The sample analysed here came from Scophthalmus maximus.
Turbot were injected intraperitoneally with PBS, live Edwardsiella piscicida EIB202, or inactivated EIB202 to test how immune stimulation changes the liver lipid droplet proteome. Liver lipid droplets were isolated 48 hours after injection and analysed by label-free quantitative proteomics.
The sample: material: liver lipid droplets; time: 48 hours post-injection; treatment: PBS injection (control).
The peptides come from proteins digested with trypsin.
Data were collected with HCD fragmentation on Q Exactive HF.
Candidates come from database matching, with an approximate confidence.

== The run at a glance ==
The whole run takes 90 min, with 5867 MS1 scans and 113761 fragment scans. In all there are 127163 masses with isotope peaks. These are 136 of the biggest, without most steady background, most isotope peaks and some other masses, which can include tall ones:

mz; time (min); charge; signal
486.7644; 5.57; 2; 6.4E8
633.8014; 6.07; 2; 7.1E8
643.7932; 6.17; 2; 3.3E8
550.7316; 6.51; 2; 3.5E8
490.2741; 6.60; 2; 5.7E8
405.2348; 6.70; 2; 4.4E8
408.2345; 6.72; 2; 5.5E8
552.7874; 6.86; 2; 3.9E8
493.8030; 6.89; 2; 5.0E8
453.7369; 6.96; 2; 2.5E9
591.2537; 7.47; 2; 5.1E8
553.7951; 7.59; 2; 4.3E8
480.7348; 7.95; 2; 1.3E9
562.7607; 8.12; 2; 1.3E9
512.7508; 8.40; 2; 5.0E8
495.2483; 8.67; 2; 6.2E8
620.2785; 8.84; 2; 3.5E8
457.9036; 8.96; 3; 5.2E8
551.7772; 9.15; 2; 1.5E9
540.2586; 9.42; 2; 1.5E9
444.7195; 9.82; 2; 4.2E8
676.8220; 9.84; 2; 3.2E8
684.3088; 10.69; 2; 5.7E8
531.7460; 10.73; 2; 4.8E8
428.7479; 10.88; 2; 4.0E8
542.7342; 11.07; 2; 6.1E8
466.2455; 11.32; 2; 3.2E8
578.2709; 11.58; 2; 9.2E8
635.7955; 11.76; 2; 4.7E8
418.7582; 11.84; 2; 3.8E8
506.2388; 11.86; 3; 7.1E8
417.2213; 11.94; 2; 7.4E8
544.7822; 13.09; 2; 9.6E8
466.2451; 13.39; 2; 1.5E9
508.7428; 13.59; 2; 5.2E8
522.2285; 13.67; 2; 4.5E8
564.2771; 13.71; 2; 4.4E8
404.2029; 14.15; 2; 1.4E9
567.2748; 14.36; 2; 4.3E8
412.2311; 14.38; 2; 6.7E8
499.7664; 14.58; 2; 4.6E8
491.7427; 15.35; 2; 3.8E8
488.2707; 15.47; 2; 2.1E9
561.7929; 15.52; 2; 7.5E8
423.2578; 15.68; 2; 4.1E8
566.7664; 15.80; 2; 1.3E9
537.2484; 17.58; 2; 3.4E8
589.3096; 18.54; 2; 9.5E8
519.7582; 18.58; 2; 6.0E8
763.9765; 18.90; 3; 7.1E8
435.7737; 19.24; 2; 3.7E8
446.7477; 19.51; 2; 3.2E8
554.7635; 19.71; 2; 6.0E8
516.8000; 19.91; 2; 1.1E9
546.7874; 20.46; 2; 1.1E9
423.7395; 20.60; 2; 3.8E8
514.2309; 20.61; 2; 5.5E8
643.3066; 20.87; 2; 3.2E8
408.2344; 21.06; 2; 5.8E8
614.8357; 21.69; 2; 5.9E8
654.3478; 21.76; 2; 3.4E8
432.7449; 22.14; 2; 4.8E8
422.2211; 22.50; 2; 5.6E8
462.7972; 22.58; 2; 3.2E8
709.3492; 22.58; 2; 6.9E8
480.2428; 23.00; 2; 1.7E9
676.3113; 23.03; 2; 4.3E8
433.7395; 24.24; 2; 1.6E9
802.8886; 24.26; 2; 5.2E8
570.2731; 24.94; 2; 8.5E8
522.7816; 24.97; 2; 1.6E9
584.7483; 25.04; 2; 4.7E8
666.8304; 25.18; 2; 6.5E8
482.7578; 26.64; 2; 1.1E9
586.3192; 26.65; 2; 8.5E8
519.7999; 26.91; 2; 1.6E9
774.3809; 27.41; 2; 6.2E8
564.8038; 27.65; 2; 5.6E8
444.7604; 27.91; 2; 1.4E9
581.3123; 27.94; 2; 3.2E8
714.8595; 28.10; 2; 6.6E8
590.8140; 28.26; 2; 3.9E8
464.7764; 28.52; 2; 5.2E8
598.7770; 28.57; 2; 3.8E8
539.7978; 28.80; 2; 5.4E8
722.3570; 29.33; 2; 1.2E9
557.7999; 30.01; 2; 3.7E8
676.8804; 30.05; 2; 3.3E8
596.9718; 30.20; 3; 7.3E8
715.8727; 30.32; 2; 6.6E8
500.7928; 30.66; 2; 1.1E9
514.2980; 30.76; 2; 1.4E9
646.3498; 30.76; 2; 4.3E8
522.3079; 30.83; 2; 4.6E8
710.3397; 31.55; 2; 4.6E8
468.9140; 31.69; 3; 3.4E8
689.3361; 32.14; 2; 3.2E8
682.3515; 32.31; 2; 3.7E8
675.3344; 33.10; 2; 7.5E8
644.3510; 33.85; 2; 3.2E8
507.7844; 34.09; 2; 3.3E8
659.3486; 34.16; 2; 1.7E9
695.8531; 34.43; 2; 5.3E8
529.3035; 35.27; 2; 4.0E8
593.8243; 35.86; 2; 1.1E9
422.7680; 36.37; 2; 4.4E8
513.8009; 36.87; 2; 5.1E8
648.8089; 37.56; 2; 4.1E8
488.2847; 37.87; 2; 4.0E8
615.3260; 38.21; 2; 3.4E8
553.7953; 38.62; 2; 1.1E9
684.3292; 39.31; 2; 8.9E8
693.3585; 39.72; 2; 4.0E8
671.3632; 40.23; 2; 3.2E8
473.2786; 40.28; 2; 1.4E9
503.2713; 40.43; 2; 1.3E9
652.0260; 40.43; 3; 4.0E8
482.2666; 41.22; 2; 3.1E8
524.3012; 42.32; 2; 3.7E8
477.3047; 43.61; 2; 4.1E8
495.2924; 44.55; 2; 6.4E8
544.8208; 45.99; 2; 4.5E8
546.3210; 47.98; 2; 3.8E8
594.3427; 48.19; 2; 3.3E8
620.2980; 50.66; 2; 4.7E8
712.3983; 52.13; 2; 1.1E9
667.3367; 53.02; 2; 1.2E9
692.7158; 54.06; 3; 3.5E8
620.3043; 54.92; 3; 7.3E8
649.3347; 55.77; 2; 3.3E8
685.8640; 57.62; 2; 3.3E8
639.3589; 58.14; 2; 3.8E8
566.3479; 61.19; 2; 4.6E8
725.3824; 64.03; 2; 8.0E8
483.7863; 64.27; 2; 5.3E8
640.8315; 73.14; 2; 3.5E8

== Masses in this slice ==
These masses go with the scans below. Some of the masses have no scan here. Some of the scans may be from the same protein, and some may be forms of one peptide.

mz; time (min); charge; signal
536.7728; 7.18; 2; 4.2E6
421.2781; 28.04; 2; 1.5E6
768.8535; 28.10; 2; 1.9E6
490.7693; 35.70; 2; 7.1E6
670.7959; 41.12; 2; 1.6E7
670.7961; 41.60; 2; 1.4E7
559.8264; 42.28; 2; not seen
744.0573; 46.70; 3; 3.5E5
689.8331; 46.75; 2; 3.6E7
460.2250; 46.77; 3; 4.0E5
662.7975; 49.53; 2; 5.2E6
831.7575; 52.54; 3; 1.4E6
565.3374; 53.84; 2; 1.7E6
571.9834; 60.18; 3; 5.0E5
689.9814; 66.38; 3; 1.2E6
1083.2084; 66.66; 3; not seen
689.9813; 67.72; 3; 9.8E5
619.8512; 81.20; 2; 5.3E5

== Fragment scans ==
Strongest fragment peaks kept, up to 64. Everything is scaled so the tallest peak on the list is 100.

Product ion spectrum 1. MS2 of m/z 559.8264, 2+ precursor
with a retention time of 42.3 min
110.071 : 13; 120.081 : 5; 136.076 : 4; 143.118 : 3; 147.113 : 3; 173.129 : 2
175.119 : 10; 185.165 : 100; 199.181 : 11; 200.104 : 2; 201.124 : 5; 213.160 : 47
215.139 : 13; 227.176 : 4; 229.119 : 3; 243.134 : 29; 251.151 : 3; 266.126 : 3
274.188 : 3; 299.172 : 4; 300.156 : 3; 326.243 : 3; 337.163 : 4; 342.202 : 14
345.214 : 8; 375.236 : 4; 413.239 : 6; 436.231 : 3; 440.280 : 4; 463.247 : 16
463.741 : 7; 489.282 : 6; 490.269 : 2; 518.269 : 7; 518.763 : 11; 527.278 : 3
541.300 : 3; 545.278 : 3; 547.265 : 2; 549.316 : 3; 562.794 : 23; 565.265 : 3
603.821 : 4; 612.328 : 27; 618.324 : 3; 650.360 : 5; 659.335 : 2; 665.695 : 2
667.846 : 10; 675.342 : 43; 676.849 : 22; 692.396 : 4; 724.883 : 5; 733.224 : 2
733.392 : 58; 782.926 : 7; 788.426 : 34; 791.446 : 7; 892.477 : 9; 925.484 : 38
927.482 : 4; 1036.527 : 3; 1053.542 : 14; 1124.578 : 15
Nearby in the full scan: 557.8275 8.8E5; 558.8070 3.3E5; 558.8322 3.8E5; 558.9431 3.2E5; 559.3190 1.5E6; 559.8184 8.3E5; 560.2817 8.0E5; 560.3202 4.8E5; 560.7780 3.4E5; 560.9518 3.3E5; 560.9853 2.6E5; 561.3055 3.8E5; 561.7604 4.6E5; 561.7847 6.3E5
Labelled peaks: no assignments
Hits: no peptide assigned

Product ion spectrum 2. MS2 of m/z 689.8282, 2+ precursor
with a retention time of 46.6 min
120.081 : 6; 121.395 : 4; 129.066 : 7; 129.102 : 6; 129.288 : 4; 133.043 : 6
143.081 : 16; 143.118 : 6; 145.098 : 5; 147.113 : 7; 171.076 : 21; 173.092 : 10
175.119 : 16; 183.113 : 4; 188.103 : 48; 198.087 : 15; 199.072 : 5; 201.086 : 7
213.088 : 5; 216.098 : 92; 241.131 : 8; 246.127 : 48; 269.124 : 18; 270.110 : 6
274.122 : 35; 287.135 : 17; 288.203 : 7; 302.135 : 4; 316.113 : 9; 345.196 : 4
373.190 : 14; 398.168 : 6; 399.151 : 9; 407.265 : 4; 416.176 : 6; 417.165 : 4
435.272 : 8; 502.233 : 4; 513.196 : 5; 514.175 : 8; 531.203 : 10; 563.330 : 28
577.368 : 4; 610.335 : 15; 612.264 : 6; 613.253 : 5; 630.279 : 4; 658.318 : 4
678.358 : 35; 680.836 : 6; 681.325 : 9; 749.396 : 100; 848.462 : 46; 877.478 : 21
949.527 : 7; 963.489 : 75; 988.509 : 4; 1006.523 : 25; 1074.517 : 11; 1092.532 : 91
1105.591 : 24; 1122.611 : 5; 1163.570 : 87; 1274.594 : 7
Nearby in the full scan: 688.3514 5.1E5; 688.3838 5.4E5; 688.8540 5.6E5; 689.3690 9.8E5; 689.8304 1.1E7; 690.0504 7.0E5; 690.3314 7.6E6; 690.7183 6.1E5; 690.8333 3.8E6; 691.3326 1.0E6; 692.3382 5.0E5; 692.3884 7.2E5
Labelled peaks: 175.119: y1 +R, 288.203: y2 +L, 435.272: y3 +F, 563.330: y4 +Q, 678.358: y5 +D, 749.396: y6 +A, 848.462: y7 +V, 963.489: y8 +D, 1092.532: y9 +E, 1163.570: y10 +A, 216.098: b2 +NT, 287.135: b3 +A, 416.176: b4 +E, 531.203: b5 +D, 630.279: b6 +V, 1074.517: y9-H2O, 198.087: b2-H2O, 199.072: b2-NH3, 269.124: b3-H2O, 270.110: b3-NH3, 398.168: b4-H2O, 399.151: b4-NH3, 513.196: b5-H2O, 514.175: b5-NH3, 612.264: b6-H2O, 613.253: b6-NH3, 188.103: a2, 681.325: precursor-NH3²⁺, 145.098: internal TA-CO, 173.092: internal TA, 201.086: internal AE, 302.135: internal TAE, 316.113: internal AED, 417.165: internal TAED, 120.081: F immonium
Hits:
1) NTAEDVADQFLR [0.90]
Protein: Surfeit locus protein 4 (SMAX5B_003637, A0A2U9CFQ1)

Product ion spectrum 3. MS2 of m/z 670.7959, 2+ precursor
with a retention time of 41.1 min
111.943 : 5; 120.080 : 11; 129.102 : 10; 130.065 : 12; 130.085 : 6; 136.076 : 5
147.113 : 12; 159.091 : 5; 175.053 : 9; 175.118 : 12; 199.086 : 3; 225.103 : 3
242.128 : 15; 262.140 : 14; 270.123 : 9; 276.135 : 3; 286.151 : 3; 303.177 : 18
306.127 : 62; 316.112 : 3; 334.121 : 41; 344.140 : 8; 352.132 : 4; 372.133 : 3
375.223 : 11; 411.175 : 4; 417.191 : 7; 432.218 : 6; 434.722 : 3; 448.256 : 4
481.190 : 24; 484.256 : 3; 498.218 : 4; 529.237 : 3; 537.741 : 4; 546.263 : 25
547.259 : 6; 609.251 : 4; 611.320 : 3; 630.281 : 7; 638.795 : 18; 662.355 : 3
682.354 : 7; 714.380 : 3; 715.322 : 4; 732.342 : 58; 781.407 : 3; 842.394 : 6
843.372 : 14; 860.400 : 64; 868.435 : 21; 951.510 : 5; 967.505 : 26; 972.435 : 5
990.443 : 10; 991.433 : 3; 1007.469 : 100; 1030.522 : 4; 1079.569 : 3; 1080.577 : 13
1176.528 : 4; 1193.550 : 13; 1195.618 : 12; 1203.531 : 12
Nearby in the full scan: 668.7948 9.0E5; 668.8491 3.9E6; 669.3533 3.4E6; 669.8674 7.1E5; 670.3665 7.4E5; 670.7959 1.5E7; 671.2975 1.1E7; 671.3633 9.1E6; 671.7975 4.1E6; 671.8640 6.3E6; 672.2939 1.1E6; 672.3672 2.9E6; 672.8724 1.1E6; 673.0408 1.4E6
Labelled peaks: 175.118: y1 +R, 303.177: y2 +Q, 432.218: y3 +E, 546.263: y4 +N, 732.342: y5 +W, 860.400: y6 +Q, 1007.469: y7 +F, 1193.550: y8 +W, 334.121: b2 +M[+15.9949]W, 481.190: b3 +F, 609.251: b4 +Q, 286.151: y2-NH3, 529.237: y4-NH3, 715.322: y5-NH3, 842.394: y6-H2O, 843.372: y6-NH3, 990.443: y7-NH3, 1176.528: y8-NH3, 270.123: b2-CH4SO, 316.112: b2-H2O, 417.191: b3-CH4SO, 306.127: a2, 638.795: precursor-CH4SO²⁺, 276.135: internal FQ, 120.080: F immonium, 159.091: W immonium
Hits:
1) M[+15.9949]WFQWNEQR [0.99]
Protein: Surfeit locus protein 4 (SMAX5B_003637, A0A2U9CFQ1)

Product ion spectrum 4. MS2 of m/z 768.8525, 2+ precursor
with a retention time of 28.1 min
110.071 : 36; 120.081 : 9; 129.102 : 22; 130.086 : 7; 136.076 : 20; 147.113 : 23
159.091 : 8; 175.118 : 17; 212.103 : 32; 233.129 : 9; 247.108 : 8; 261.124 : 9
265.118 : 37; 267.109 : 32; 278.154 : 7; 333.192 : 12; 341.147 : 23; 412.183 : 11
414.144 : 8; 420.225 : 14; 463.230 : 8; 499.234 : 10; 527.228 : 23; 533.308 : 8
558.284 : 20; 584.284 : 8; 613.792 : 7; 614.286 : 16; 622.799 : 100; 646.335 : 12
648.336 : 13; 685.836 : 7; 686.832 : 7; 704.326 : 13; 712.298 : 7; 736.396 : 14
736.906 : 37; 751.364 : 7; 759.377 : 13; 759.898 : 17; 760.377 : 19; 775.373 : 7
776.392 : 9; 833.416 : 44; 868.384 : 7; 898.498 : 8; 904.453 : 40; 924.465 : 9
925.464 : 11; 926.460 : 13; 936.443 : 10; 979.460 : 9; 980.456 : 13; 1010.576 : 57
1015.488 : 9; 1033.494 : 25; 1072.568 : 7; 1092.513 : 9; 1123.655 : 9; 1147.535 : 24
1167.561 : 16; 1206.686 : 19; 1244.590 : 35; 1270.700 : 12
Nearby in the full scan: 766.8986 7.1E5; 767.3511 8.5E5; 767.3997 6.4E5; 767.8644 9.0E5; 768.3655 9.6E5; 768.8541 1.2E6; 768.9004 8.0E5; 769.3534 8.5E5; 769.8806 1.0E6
Labelled peaks: 147.113: y1 +K, 333.192: y2 +W, 420.225: y3 +S, 533.308: y4 +L, 648.336: y5 +D, 776.392: y6 +Q, 833.416: y7 +G, 904.453: y8 +A, 1033.494: y9 +E, 1147.535: y10 +N, 1244.590: y11 +P, 622.799: y11²⁺, 704.326: y12²⁺ +Y, 129.102: y1-H2O, 130.086: y1-NH3, 1015.488: y9-H2O, 613.792: y11-H2O²⁺, 614.286: y11-NH3²⁺, 265.118: a2, 212.103: internal PN, 233.129: internal YP-CO, 261.124: internal YP, 341.147: internal PNE, 412.183: internal PNEA, 136.076: Y immonium, 159.091: W immonium
Hits:
1) EYPNEAGQDLSWK [0.99]
Protein: Probable cytosolic iron-sulfur protein assembly protein CIAO1 (CIAO1, A0A6A4SR17)
Looks chimeric with: HEM[+15.9949]LPANLLQAQR [z=2] - 175.118: y1, 267.109: b2, 414.144: b3, 527.228: b4, 1010.576: y9, 1123.655: y10, 1270.700: y11

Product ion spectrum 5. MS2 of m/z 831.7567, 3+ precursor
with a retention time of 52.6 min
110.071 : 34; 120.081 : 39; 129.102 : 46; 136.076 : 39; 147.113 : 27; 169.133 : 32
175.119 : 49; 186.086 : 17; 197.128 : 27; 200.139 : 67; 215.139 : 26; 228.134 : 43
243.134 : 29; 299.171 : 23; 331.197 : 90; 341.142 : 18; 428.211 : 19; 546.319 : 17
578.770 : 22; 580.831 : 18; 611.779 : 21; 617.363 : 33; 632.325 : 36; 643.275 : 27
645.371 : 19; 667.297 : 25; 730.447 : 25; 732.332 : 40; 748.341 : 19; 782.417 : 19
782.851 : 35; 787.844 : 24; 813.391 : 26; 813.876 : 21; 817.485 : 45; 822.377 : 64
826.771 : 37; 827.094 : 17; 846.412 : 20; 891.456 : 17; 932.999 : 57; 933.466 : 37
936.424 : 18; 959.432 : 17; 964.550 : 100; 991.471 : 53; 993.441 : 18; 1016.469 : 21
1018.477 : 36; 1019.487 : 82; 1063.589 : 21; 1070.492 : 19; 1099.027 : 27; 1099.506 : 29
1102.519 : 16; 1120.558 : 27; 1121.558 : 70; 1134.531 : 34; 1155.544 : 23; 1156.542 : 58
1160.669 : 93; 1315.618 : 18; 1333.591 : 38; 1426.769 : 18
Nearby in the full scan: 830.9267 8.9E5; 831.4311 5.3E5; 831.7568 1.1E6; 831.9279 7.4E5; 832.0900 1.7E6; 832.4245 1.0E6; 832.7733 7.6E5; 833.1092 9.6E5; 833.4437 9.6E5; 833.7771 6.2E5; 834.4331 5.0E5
Labelled peaks: 147.113: y1 +K, 546.319: y5, 617.363: y6 +A, 730.447: y7 +L, 817.485: y8 +S, 964.550: y9 +F, 1160.669: y11 +PV, 580.831: y11²⁺, 748.341: b6, 936.424: b8 +ST, 993.441: b9 +G, 1333.591: b12 +PDQ, 667.297: b12²⁺, 129.102: y1-H2O, 299.171: internal AQV, 120.081: F immonium
Hits:
1) VFKEDESTGPDQPVFSLAAQVTK [0.90]
Protein: Probable cytosolic iron-sulfur protein assembly protein CIAO1 (CIAO1, A0A6A4SR17)

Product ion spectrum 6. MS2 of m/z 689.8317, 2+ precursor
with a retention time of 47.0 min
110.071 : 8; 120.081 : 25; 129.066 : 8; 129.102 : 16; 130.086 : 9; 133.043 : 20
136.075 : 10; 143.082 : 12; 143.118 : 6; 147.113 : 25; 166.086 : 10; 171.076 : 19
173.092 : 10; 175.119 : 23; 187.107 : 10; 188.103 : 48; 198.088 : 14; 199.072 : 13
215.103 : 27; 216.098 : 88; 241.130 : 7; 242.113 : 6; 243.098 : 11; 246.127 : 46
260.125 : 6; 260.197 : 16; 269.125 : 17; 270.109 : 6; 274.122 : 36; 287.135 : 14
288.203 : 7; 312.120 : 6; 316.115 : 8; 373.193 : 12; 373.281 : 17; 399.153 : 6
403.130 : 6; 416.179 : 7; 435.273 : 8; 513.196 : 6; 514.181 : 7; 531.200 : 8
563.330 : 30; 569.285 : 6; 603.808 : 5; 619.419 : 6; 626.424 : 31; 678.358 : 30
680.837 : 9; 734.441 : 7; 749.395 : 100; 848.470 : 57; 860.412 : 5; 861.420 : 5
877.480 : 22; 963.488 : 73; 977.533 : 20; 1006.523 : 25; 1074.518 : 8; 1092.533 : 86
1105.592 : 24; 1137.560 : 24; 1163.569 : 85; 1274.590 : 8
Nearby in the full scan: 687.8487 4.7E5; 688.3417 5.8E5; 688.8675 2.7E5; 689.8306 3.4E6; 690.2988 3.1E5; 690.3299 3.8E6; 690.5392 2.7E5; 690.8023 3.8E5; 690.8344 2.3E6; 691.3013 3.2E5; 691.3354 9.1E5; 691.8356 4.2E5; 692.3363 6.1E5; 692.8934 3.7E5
The same precursor as scan 2 and at about the same time. The peaks in common include scan 2's y3, y4, y5, y6, y7, y8, y9 and y10.
Labelled peaks: 175.119: y1 +R, 288.203: y2 +L, 435.273: y3 +F, 563.330: y4 +Q, 678.358: y5 +D, 749.395: y6 +A, 848.470: y7 +V, 963.488: y8 +D, 1092.533: y9 +E, 1163.569: y10 +A, 216.098: b2 +NT, 287.135: b3 +A, 416.179: b4 +E, 531.200: b5 +D, 1074.518: y9-H2O, 198.088: b2-H2O, 199.072: b2-NH3, 269.125: b3-H2O, 270.109: b3-NH3, 399.153: b4-NH3, 513.196: b5-H2O, 514.181: b5-NH3, 188.103: a2, 173.092: internal TA, 187.107: internal DV-CO, 215.103: internal DV, 316.115: internal AED, 120.081: F immonium
Hits:
1) NTAEDVADQFLR [0.99]
Protein: Surfeit locus protein 4 (SMAX5B_003637, A0A2U9CFQ1)

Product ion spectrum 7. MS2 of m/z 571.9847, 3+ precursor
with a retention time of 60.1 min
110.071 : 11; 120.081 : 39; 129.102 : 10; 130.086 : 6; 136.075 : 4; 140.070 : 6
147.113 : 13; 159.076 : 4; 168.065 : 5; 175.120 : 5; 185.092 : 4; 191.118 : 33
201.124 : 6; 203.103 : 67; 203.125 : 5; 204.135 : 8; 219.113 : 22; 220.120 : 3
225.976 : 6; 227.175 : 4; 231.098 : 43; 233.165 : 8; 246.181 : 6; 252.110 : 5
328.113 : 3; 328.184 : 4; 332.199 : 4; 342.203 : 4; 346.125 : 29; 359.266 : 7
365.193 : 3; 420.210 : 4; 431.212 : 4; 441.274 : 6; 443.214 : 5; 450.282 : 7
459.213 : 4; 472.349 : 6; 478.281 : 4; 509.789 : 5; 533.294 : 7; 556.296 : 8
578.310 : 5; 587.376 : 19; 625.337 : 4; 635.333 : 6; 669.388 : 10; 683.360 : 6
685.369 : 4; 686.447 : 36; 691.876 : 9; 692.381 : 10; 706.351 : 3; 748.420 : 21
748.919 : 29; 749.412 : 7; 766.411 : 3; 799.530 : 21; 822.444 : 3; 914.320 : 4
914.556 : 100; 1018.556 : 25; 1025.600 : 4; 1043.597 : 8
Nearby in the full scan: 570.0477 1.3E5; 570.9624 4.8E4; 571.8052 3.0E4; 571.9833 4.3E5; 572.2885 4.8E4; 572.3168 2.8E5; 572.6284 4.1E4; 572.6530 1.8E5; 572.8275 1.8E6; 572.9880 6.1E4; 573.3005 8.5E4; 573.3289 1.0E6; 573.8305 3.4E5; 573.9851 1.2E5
Labelled peaks: 147.113: y1 +K, 204.135: y2 +G, 420.210: y4 +TD, 533.294: y5 +L, 1018.556: y9, 509.789: y9²⁺, 578.310: y10²⁺ +H, 635.333: y11²⁺ +N, 691.876: y12²⁺ +L, 748.420: y13²⁺ +L, 219.113: b2 +AF, 332.199: b3 +L, 129.102: y1-H2O, 130.086: y1-NH3, 683.360: y12-NH3²⁺, 191.118: a2, 365.193: internal LNH, 478.281: internal LLNH, 110.071: H immonium, 120.081: F immonium, 692.381: y12²⁺ iso1, 748.919: y13²⁺ iso1
Hits:
1) AFLLNHPFLQLTDGK [0.99]
Protein: Surfeit locus protein 4 (SMAX5B_003637, A0A2U9CFQ1)
Looks chimeric with: TEDLVDILVK [z=2] - 231.098: b2, 246.181: y2, 346.125: b3, 359.266: y3, 472.349: y4, 587.376: y5, 686.447: y6, 799.530: y7, 914.556: y8, 1043.597: y9

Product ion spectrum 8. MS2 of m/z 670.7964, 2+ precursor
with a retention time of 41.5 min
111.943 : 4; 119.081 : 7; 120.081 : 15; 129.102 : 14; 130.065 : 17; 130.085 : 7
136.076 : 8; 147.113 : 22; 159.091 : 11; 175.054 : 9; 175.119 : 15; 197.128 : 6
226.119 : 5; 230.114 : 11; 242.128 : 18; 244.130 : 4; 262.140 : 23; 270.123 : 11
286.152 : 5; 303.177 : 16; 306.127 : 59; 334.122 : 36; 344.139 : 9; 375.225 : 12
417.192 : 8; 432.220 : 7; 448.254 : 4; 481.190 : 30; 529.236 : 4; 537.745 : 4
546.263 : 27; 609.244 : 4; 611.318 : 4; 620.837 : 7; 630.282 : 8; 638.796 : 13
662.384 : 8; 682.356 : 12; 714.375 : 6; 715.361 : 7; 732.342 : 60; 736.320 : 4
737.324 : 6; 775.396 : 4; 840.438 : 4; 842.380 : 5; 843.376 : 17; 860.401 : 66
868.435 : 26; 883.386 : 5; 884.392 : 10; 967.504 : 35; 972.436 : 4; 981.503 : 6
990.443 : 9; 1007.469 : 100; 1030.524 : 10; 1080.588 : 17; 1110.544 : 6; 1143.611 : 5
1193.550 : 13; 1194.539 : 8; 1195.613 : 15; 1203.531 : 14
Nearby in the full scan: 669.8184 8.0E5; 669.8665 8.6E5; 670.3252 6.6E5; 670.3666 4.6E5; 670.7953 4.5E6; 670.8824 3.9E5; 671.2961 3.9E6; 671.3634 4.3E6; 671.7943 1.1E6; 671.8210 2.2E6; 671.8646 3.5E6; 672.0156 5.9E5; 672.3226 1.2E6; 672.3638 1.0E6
The same precursor as scan 3 and at about the same time. Shared peaks include scan 3's y1, y2, y3, y4, y5, y6, y7 and y8.
Labelled peaks: 175.119: y1 +R, 303.177: y2 +Q, 432.220: y3 +E, 546.263: y4 +N, 732.342: y5 +W, 860.401: y6 +Q, 1007.469: y7 +F, 1193.550: y8 +W, 334.122: b2 +M[+15.9949]W, 481.190: b3 +F, 609.244: b4 +Q, 286.152: y2-NH3, 529.236: y4-NH3, 843.376: y6-NH3, 990.443: y7-NH3, 270.123: b2-CH4SO, 417.192: b3-CH4SO, 306.127: a2, 638.796: precursor-CH4SO²⁺, 120.081: F immonium, 159.091: W immonium
Hits:
1) M[+15.9949]WFQWNEQR [0.99]
Protein: Surfeit locus protein 4 (SMAX5B_003637, A0A2U9CFQ1)

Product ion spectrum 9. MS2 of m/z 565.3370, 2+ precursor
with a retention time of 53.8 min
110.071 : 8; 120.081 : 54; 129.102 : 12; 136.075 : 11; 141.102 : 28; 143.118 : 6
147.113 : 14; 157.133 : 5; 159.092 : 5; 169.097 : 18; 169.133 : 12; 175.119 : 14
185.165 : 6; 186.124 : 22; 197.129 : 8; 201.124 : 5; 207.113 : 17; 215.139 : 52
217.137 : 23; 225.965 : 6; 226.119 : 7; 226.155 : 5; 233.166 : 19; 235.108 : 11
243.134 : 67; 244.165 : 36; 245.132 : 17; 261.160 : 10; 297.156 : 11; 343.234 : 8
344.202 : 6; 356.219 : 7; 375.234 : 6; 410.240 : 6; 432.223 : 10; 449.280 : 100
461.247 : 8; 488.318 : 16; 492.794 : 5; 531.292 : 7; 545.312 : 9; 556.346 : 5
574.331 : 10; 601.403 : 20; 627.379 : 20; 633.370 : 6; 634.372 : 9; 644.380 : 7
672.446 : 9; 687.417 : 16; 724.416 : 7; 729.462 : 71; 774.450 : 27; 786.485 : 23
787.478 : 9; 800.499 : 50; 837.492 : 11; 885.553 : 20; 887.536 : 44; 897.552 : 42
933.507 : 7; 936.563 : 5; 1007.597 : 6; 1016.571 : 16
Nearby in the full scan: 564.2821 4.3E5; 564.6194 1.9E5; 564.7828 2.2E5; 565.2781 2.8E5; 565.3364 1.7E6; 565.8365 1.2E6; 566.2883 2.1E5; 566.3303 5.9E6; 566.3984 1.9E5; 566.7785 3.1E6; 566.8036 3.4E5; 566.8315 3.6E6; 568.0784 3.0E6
Labelled peaks: 147.113: y1 +K, 244.165: y2 +P, 343.234: y3 +V, 556.346: y5 +NV, 627.379: y6 +A, 774.450: y7 +F, 887.536: y8 +L, 1016.571: y9 +E, 243.134: b2 +IE, 356.219: b3 +L, 129.102: y1-H2O, 226.155: y2-H2O, 215.139: a2, 410.240: internal NVVP, 432.223: internal FANV, 120.081: F immonium
Hits:
1) IELFANVVPK [0.99]
Protein: Peptidyl-prolyl cis-trans isomerase (SMAX5B_003250, A0A2U9BYT0)
Looks chimeric with: MLVVLLQGTR [z=2] - 175.119: y1, 245.132: b2, 344.202: b3, 461.247: y4, 574.331: y5, 687.417: y6, 786.485: y7, 885.553: y8

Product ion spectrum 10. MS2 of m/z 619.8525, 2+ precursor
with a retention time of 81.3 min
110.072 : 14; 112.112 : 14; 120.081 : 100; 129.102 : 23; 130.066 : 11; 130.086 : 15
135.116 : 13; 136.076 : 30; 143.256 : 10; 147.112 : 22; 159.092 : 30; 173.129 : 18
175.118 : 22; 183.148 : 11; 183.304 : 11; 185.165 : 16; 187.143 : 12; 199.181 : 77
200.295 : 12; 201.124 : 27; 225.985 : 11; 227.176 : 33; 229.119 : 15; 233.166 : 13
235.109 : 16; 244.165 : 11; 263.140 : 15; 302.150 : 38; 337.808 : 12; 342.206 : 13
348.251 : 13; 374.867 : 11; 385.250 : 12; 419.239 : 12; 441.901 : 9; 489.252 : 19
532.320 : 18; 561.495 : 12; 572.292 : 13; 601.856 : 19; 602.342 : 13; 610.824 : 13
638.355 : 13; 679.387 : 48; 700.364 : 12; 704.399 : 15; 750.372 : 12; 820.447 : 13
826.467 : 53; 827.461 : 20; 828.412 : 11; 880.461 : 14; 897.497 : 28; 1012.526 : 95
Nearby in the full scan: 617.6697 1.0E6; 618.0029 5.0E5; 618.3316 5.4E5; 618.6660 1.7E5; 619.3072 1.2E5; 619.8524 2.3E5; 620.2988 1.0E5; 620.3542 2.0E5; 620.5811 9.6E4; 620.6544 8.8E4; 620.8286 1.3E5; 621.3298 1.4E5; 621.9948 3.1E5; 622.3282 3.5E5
Labelled peaks: 263.140: y2 +PF, 419.239: y3 +R, 532.320: y4 +I, 679.387: y5 +F, 826.467: y6 +F, 897.497: y7 +A, 1012.526: y8 +D, 227.176: b2 +LL, 342.206: b3 +D, 820.447: b7, 880.461: y7-NH3, 199.181: a2, 201.124: internal LD-CO, 229.119: internal LD, 120.081: F immonium
Hits:
1) LLDAFFIRPF [0.99]
Protein: HECT-type E3 ubiquitin transferase (F2P81_004562, A0A6A4TDE9)

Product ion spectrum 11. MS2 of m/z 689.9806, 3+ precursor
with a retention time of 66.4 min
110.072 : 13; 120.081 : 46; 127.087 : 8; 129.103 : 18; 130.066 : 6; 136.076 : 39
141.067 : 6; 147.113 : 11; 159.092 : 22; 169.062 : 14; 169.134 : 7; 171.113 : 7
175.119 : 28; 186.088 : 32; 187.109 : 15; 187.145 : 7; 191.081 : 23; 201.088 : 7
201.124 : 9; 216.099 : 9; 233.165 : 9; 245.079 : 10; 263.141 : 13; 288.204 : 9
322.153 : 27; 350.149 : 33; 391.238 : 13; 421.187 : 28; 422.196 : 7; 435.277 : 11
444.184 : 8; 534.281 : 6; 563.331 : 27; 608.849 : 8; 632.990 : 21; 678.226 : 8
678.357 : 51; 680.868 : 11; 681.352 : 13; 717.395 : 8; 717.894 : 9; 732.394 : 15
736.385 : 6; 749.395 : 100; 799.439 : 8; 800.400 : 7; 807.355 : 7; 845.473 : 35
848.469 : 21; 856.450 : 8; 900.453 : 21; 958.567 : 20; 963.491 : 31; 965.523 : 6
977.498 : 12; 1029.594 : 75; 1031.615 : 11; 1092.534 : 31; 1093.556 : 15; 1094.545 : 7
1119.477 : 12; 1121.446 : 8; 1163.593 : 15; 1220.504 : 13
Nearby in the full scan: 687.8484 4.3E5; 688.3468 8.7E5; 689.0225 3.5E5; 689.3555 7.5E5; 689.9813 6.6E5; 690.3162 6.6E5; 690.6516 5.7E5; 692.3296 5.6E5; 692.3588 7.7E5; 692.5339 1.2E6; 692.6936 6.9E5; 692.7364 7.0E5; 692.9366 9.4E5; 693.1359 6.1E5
Compared with scan 6, the neutral mass is about 689.27 Da heavier. Shared peaks include scan 6's y2, y3, y4, y5, y6, y7, y8 and y9.
Labelled peaks: 175.119: y1 +R, 288.204: y2 +L, 435.277: y3 +F, 563.331: y4 +Q, 678.357: y5 +D, 749.395: y6 +A, 848.469: y7 +V, 963.491: y8 +D, 1092.534: y9 +E, 186.088: b2 +GQ, 169.062: b2-NH3, 120.081: F immonium
Hits:
1) GQEDLM[+15.9949]NTAEDVADQFLR [0.99]
Protein: Surfeit locus protein 4 (SMAX5B_003637, A0A2U9CFQ1)

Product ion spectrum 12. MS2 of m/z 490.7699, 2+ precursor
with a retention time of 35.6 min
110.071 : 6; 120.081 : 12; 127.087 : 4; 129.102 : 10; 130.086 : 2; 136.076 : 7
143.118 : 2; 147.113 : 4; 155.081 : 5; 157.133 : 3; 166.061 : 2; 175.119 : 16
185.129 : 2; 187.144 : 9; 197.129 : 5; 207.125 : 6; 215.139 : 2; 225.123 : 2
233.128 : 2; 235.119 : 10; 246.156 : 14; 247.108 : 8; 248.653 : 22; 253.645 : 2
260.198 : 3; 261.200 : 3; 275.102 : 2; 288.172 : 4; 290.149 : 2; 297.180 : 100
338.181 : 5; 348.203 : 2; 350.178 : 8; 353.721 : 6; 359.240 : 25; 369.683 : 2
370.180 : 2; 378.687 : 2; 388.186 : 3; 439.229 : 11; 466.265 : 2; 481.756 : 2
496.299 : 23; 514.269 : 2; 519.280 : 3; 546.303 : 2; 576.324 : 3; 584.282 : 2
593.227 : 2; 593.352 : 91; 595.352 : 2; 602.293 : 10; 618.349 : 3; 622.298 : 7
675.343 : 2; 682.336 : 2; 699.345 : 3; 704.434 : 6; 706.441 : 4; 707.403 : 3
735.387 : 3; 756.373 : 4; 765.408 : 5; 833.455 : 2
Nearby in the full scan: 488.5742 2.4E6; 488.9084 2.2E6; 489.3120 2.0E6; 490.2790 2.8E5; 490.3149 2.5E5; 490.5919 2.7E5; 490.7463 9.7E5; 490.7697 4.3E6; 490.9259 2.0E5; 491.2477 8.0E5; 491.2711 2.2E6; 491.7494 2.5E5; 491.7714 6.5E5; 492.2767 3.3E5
Labelled peaks: 175.119: y1 +R, 246.156: y2 +A, 359.240: y3 +L, 496.299: y4 +H, 248.653: y4²⁺, 593.352: y5 +P, 297.180: y5²⁺, 706.441: y6 +L, 353.721: y6²⁺, 275.102: b2 +[-17.0265]-QY, 388.186: b3 +L, 622.298: b5 +PH, 735.387: b6 +L, 576.324: y5-NH3, 370.180: b3-H2O, 247.108: a2, 157.133: internal LA-CO, 185.129: internal LA, 207.125: internal PH-CO, 235.119: internal PH, 348.203: internal LPH, 110.071: H immonium, 136.076: Y immonium
Hits:
1) [-17.0265]-QYLPHLAR [0.99]
Protein: Surfeit locus protein 4 (SMAX5B_003637, A0A2U9CFQ1)

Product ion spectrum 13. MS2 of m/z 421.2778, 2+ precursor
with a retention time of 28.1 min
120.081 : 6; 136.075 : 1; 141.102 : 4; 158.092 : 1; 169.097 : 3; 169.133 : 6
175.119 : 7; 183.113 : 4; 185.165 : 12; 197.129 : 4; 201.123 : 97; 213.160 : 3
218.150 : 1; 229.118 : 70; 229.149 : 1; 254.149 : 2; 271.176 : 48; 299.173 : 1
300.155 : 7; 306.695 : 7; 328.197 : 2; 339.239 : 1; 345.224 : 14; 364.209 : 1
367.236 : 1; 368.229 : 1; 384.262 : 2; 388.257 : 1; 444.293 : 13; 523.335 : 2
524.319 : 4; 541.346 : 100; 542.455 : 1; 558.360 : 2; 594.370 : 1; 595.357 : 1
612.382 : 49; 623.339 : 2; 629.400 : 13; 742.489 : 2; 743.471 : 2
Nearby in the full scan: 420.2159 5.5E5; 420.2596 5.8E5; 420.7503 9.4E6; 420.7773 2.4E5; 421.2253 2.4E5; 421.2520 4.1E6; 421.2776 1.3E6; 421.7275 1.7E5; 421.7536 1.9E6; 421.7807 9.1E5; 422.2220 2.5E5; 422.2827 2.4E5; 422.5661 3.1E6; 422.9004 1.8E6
Labelled peaks: 175.119: y1 +R, 629.400: y5, 742.489: y6 +L, 213.160: b2 +VL, 158.092: y1-NH3, 185.165: a2
Hits:
1) VLRAARR [0.50]
2) VIAGIGLAK [0.05]

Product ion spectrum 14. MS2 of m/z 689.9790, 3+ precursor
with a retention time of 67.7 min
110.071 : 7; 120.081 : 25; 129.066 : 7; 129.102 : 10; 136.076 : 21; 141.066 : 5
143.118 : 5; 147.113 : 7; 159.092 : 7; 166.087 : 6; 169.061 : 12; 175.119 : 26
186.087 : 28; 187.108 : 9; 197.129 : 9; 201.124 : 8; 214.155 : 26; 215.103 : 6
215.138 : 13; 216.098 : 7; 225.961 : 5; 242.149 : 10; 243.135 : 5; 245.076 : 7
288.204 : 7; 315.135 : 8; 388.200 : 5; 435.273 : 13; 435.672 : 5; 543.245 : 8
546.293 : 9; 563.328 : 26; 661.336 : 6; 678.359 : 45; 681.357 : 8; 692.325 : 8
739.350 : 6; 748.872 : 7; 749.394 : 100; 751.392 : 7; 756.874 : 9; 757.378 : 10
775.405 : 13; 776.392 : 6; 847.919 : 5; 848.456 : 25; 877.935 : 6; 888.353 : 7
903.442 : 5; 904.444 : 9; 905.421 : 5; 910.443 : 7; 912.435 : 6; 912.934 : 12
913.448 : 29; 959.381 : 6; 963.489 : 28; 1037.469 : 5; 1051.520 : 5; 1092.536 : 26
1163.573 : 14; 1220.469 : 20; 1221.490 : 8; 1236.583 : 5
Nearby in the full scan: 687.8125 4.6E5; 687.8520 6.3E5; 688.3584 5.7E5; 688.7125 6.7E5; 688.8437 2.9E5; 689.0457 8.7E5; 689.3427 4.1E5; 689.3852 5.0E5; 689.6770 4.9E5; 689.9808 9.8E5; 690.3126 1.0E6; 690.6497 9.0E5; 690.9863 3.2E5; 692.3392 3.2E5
The same precursor as scan 11. The peaks in common include scan 11's y2, y3, y4, y5, y6, y7, y8 and y9.
Labelled peaks: 175.119: y1 +R, 288.204: y2 +L, 435.273: y3 +F, 563.328: y4 +Q, 678.359: y5 +D, 749.394: y6 +A, 848.456: y7 +V, 963.489: y8 +D, 1092.536: y9 +E, 1163.573: y10 +A, 186.087: b2 +GQ, 315.135: b3 +E, 543.245: b5 +DL, 1220.469: b11, 661.336: y5-NH3, 169.061: b2-NH3, 888.353: b8-NH3, 959.381: b9-NH3, 187.108: internal DV-CO, 215.103: internal DV, 216.098: internal NT, 245.076: internal ED, 120.081: F immonium
Hits:
1) GQEDLM[+15.9949]NTAEDVADQFLR [0.99]
Protein: Surfeit locus protein 4 (SMAX5B_003637, A0A2U9CFQ1)

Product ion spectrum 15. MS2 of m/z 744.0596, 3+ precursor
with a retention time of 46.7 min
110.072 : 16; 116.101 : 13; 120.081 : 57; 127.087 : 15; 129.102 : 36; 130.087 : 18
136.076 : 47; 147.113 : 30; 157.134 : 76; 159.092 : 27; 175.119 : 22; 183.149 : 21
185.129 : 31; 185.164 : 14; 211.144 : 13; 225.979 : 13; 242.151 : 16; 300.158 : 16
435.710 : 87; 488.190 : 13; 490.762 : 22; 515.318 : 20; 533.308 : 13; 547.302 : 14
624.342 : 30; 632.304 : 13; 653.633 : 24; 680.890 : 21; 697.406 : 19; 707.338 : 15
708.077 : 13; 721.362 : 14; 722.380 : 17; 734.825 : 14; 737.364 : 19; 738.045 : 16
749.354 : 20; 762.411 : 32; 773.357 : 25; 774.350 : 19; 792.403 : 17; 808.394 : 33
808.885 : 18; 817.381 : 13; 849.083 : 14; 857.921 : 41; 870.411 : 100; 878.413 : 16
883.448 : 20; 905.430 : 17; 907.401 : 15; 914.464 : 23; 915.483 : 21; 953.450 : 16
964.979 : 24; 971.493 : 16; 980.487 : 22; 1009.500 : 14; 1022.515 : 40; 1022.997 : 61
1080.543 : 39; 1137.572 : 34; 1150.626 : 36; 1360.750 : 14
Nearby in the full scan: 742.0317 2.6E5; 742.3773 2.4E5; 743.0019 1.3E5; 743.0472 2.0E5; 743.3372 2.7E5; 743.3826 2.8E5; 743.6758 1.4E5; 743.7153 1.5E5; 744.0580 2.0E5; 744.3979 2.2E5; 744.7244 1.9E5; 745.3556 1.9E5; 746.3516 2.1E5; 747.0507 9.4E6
Labelled peaks: 175.119: y1 +R, 773.357: y6, 870.411: y7 +P, 435.710: y7²⁺, 1080.543: y9 +PL, 1137.572: y10 +G, 697.406: b6, 490.762: b9²⁺ +PAD, 547.302: b10²⁺ +L, 1150.626: b11 +G, 624.342: b12²⁺ +P, 1360.750: b13 +L, 680.890: b13²⁺, 964.979: y18-NH3²⁺, 300.158: internal ADL, 159.092: W immonium
Hits:
1) KRPSLDPADLGPLPPGWEER [0.90]
Protein: HECT-type E3 ubiquitin transferase (F2P81_004562, A0A6A4TDE9)

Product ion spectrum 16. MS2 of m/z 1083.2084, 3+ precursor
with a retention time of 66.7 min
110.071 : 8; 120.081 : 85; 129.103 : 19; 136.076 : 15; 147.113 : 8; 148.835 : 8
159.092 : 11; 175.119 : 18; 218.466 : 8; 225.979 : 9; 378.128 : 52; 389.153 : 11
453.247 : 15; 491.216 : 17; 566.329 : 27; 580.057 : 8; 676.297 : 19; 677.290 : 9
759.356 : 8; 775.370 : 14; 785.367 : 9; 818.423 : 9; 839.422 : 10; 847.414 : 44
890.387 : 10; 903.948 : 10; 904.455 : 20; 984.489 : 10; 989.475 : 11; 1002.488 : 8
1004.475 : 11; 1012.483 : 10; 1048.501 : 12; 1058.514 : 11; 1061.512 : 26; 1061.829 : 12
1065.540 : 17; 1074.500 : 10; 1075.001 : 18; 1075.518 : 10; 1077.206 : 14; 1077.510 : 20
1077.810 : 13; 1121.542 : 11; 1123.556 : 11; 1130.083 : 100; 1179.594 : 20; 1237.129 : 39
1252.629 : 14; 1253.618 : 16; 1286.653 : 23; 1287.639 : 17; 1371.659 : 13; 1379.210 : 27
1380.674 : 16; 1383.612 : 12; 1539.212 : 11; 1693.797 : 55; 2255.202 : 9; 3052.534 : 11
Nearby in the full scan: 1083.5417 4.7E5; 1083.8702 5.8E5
Labelled peaks: 147.113: y1 +K, 1252.629: y10, 1693.797: y14, 847.414: y14²⁺, 903.948: y15²⁺ +I, 1130.083: y19²⁺, 1179.594: y20²⁺ +V, 1237.129: y21²⁺ +D, 1286.653: y22²⁺ +V, 1379.210: y24²⁺ +GQ, 378.128: b3 +DDF, 491.216: b4 +L, 676.297: b6 +GQ, 775.370: b7 +V, 890.387: b8 +D, 989.475: b9 +V, 129.103: y1-H2O, 1121.542: y19-NH3²⁺, 1077.206: precursor-H2O³⁺, 1077.510: precursor-NH3³⁺, 453.247: internal PLNQ, 566.329: internal PLNQI, 120.081: F immonium, 136.076: Y immonium, 904.455: y15²⁺ iso1
Hits:
1) DDFLGQVDVPLNQIPTENPNTERPYTFK [0.90]
Protein: HECT-type E3 ubiquitin transferase (F2P81_004562, A0A6A4TDE9)

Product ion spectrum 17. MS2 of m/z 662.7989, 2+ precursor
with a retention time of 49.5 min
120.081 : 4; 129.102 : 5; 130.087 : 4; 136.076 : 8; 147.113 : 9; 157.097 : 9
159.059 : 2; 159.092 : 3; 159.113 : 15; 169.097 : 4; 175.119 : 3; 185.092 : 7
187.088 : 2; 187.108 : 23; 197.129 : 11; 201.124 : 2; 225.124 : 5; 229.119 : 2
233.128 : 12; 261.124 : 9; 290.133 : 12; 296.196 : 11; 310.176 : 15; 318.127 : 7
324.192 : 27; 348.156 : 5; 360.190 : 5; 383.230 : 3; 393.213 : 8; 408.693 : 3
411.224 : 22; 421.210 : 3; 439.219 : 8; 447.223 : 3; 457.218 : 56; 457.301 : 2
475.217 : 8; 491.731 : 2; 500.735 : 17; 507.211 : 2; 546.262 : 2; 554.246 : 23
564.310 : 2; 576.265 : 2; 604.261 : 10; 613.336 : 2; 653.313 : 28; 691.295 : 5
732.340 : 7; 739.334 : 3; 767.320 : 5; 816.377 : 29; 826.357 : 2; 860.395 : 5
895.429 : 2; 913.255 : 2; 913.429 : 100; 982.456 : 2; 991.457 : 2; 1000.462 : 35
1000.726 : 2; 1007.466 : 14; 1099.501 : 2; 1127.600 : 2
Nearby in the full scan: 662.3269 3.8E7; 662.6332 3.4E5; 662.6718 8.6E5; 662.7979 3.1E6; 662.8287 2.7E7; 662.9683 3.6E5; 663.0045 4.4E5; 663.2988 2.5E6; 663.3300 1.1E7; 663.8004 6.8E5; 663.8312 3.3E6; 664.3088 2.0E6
Against scan 3, this peptide measures about 15.99 Da lighter. Recurring here: that scan's y1, y4, y5, y6 and y7. Moved by the same mass: that scan's b2 to 318.127.
Labelled peaks: 175.119: y1 +R, 546.262: y4 +NEQ, 732.340: y5 +W, 860.395: y6 +Q, 1007.466: y7 +F, 318.127: b2 +MW, 290.133: a2, 120.081: F immonium, 159.092: W immonium
Hits:
1) MWFQWNEQR [0.90]
Protein: Surfeit locus protein 4 (SMAX5B_003637, A0A2U9CFQ1)

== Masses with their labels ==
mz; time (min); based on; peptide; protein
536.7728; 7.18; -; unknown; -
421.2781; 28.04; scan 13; VLRAARR (uncertain); -
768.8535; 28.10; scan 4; EYPNEAGQDLSWK; CIAO1
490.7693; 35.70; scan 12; [-17.0265]-QYLPHLAR; Surfeit locus protein 4 (A0A2U9CFQ1)
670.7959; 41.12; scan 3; M[+15.9949]WFQWNEQR; Surfeit locus protein 4 (A0A2U9CFQ1)
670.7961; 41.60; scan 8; M[+15.9949]WFQWNEQR; Surfeit locus protein 4 (A0A2U9CFQ1)
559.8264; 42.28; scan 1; unknown; -
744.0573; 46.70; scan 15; KRPSLDPADLGPLPPGWEER; HECT-type E3 ubiquitin transferase (A0A6A4TDE9)
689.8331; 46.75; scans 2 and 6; NTAEDVADQFLR; Surfeit locus protein 4 (A0A2U9CFQ1)
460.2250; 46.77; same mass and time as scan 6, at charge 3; NTAEDVADQFLR; Surfeit locus protein 4 (A0A2U9CFQ1)
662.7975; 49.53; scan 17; MWFQWNEQR; Surfeit locus protein 4 (A0A2U9CFQ1)
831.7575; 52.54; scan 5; VFKEDESTGPDQPVFSLAAQVTK; CIAO1
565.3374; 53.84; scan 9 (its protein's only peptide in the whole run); IELFANVVPK; Peptidyl-prolyl cis-trans isomerase (A0A2U9BYT0) (rests on one peptide)
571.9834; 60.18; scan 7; AFLLNHPFLQLTDGK; Surfeit locus protein 4 (A0A2U9CFQ1)
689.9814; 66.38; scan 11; GQEDLM[+15.9949]NTAEDVADQFLR; Surfeit locus protein 4 (A0A2U9CFQ1)
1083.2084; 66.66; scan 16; DDFLGQVDVPLNQIPTENPNTERPYTFK; HECT-type E3 ubiquitin transferase (A0A6A4TDE9)
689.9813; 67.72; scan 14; GQEDLM[+15.9949]NTAEDVADQFLR; Surfeit locus protein 4 (A0A2U9CFQ1)
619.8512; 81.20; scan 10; LLDAFFIRPF; HECT-type E3 ubiquitin transferase (A0A6A4TDE9)

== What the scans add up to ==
- Scans 2, 3, 6, 7, 8, 11, 12, 14 and 17: 5 peptides of Surfeit locus protein 4 (SMAX5B_003637, A0A2U9CFQ1). These scans cover residues 10-24, 309-326, 330-337 and 351-359 of its 576 residues.
- Scans 4 and 5: 2 peptides of Probable cytosolic iron-sulfur protein assembly protein CIAO1 (CIAO1, A0A6A4SR17). These scans cover residues 223-235 and 271-293 of its 329 residues.
- Scans 10, 15 and 16: 3 peptides of HECT-type E3 ubiquitin transferase (F2P81_004562, A0A6A4TDE9). These scans cover residues 1681-1708, 1886-1905 and 2074-2083 of its 2323 residues.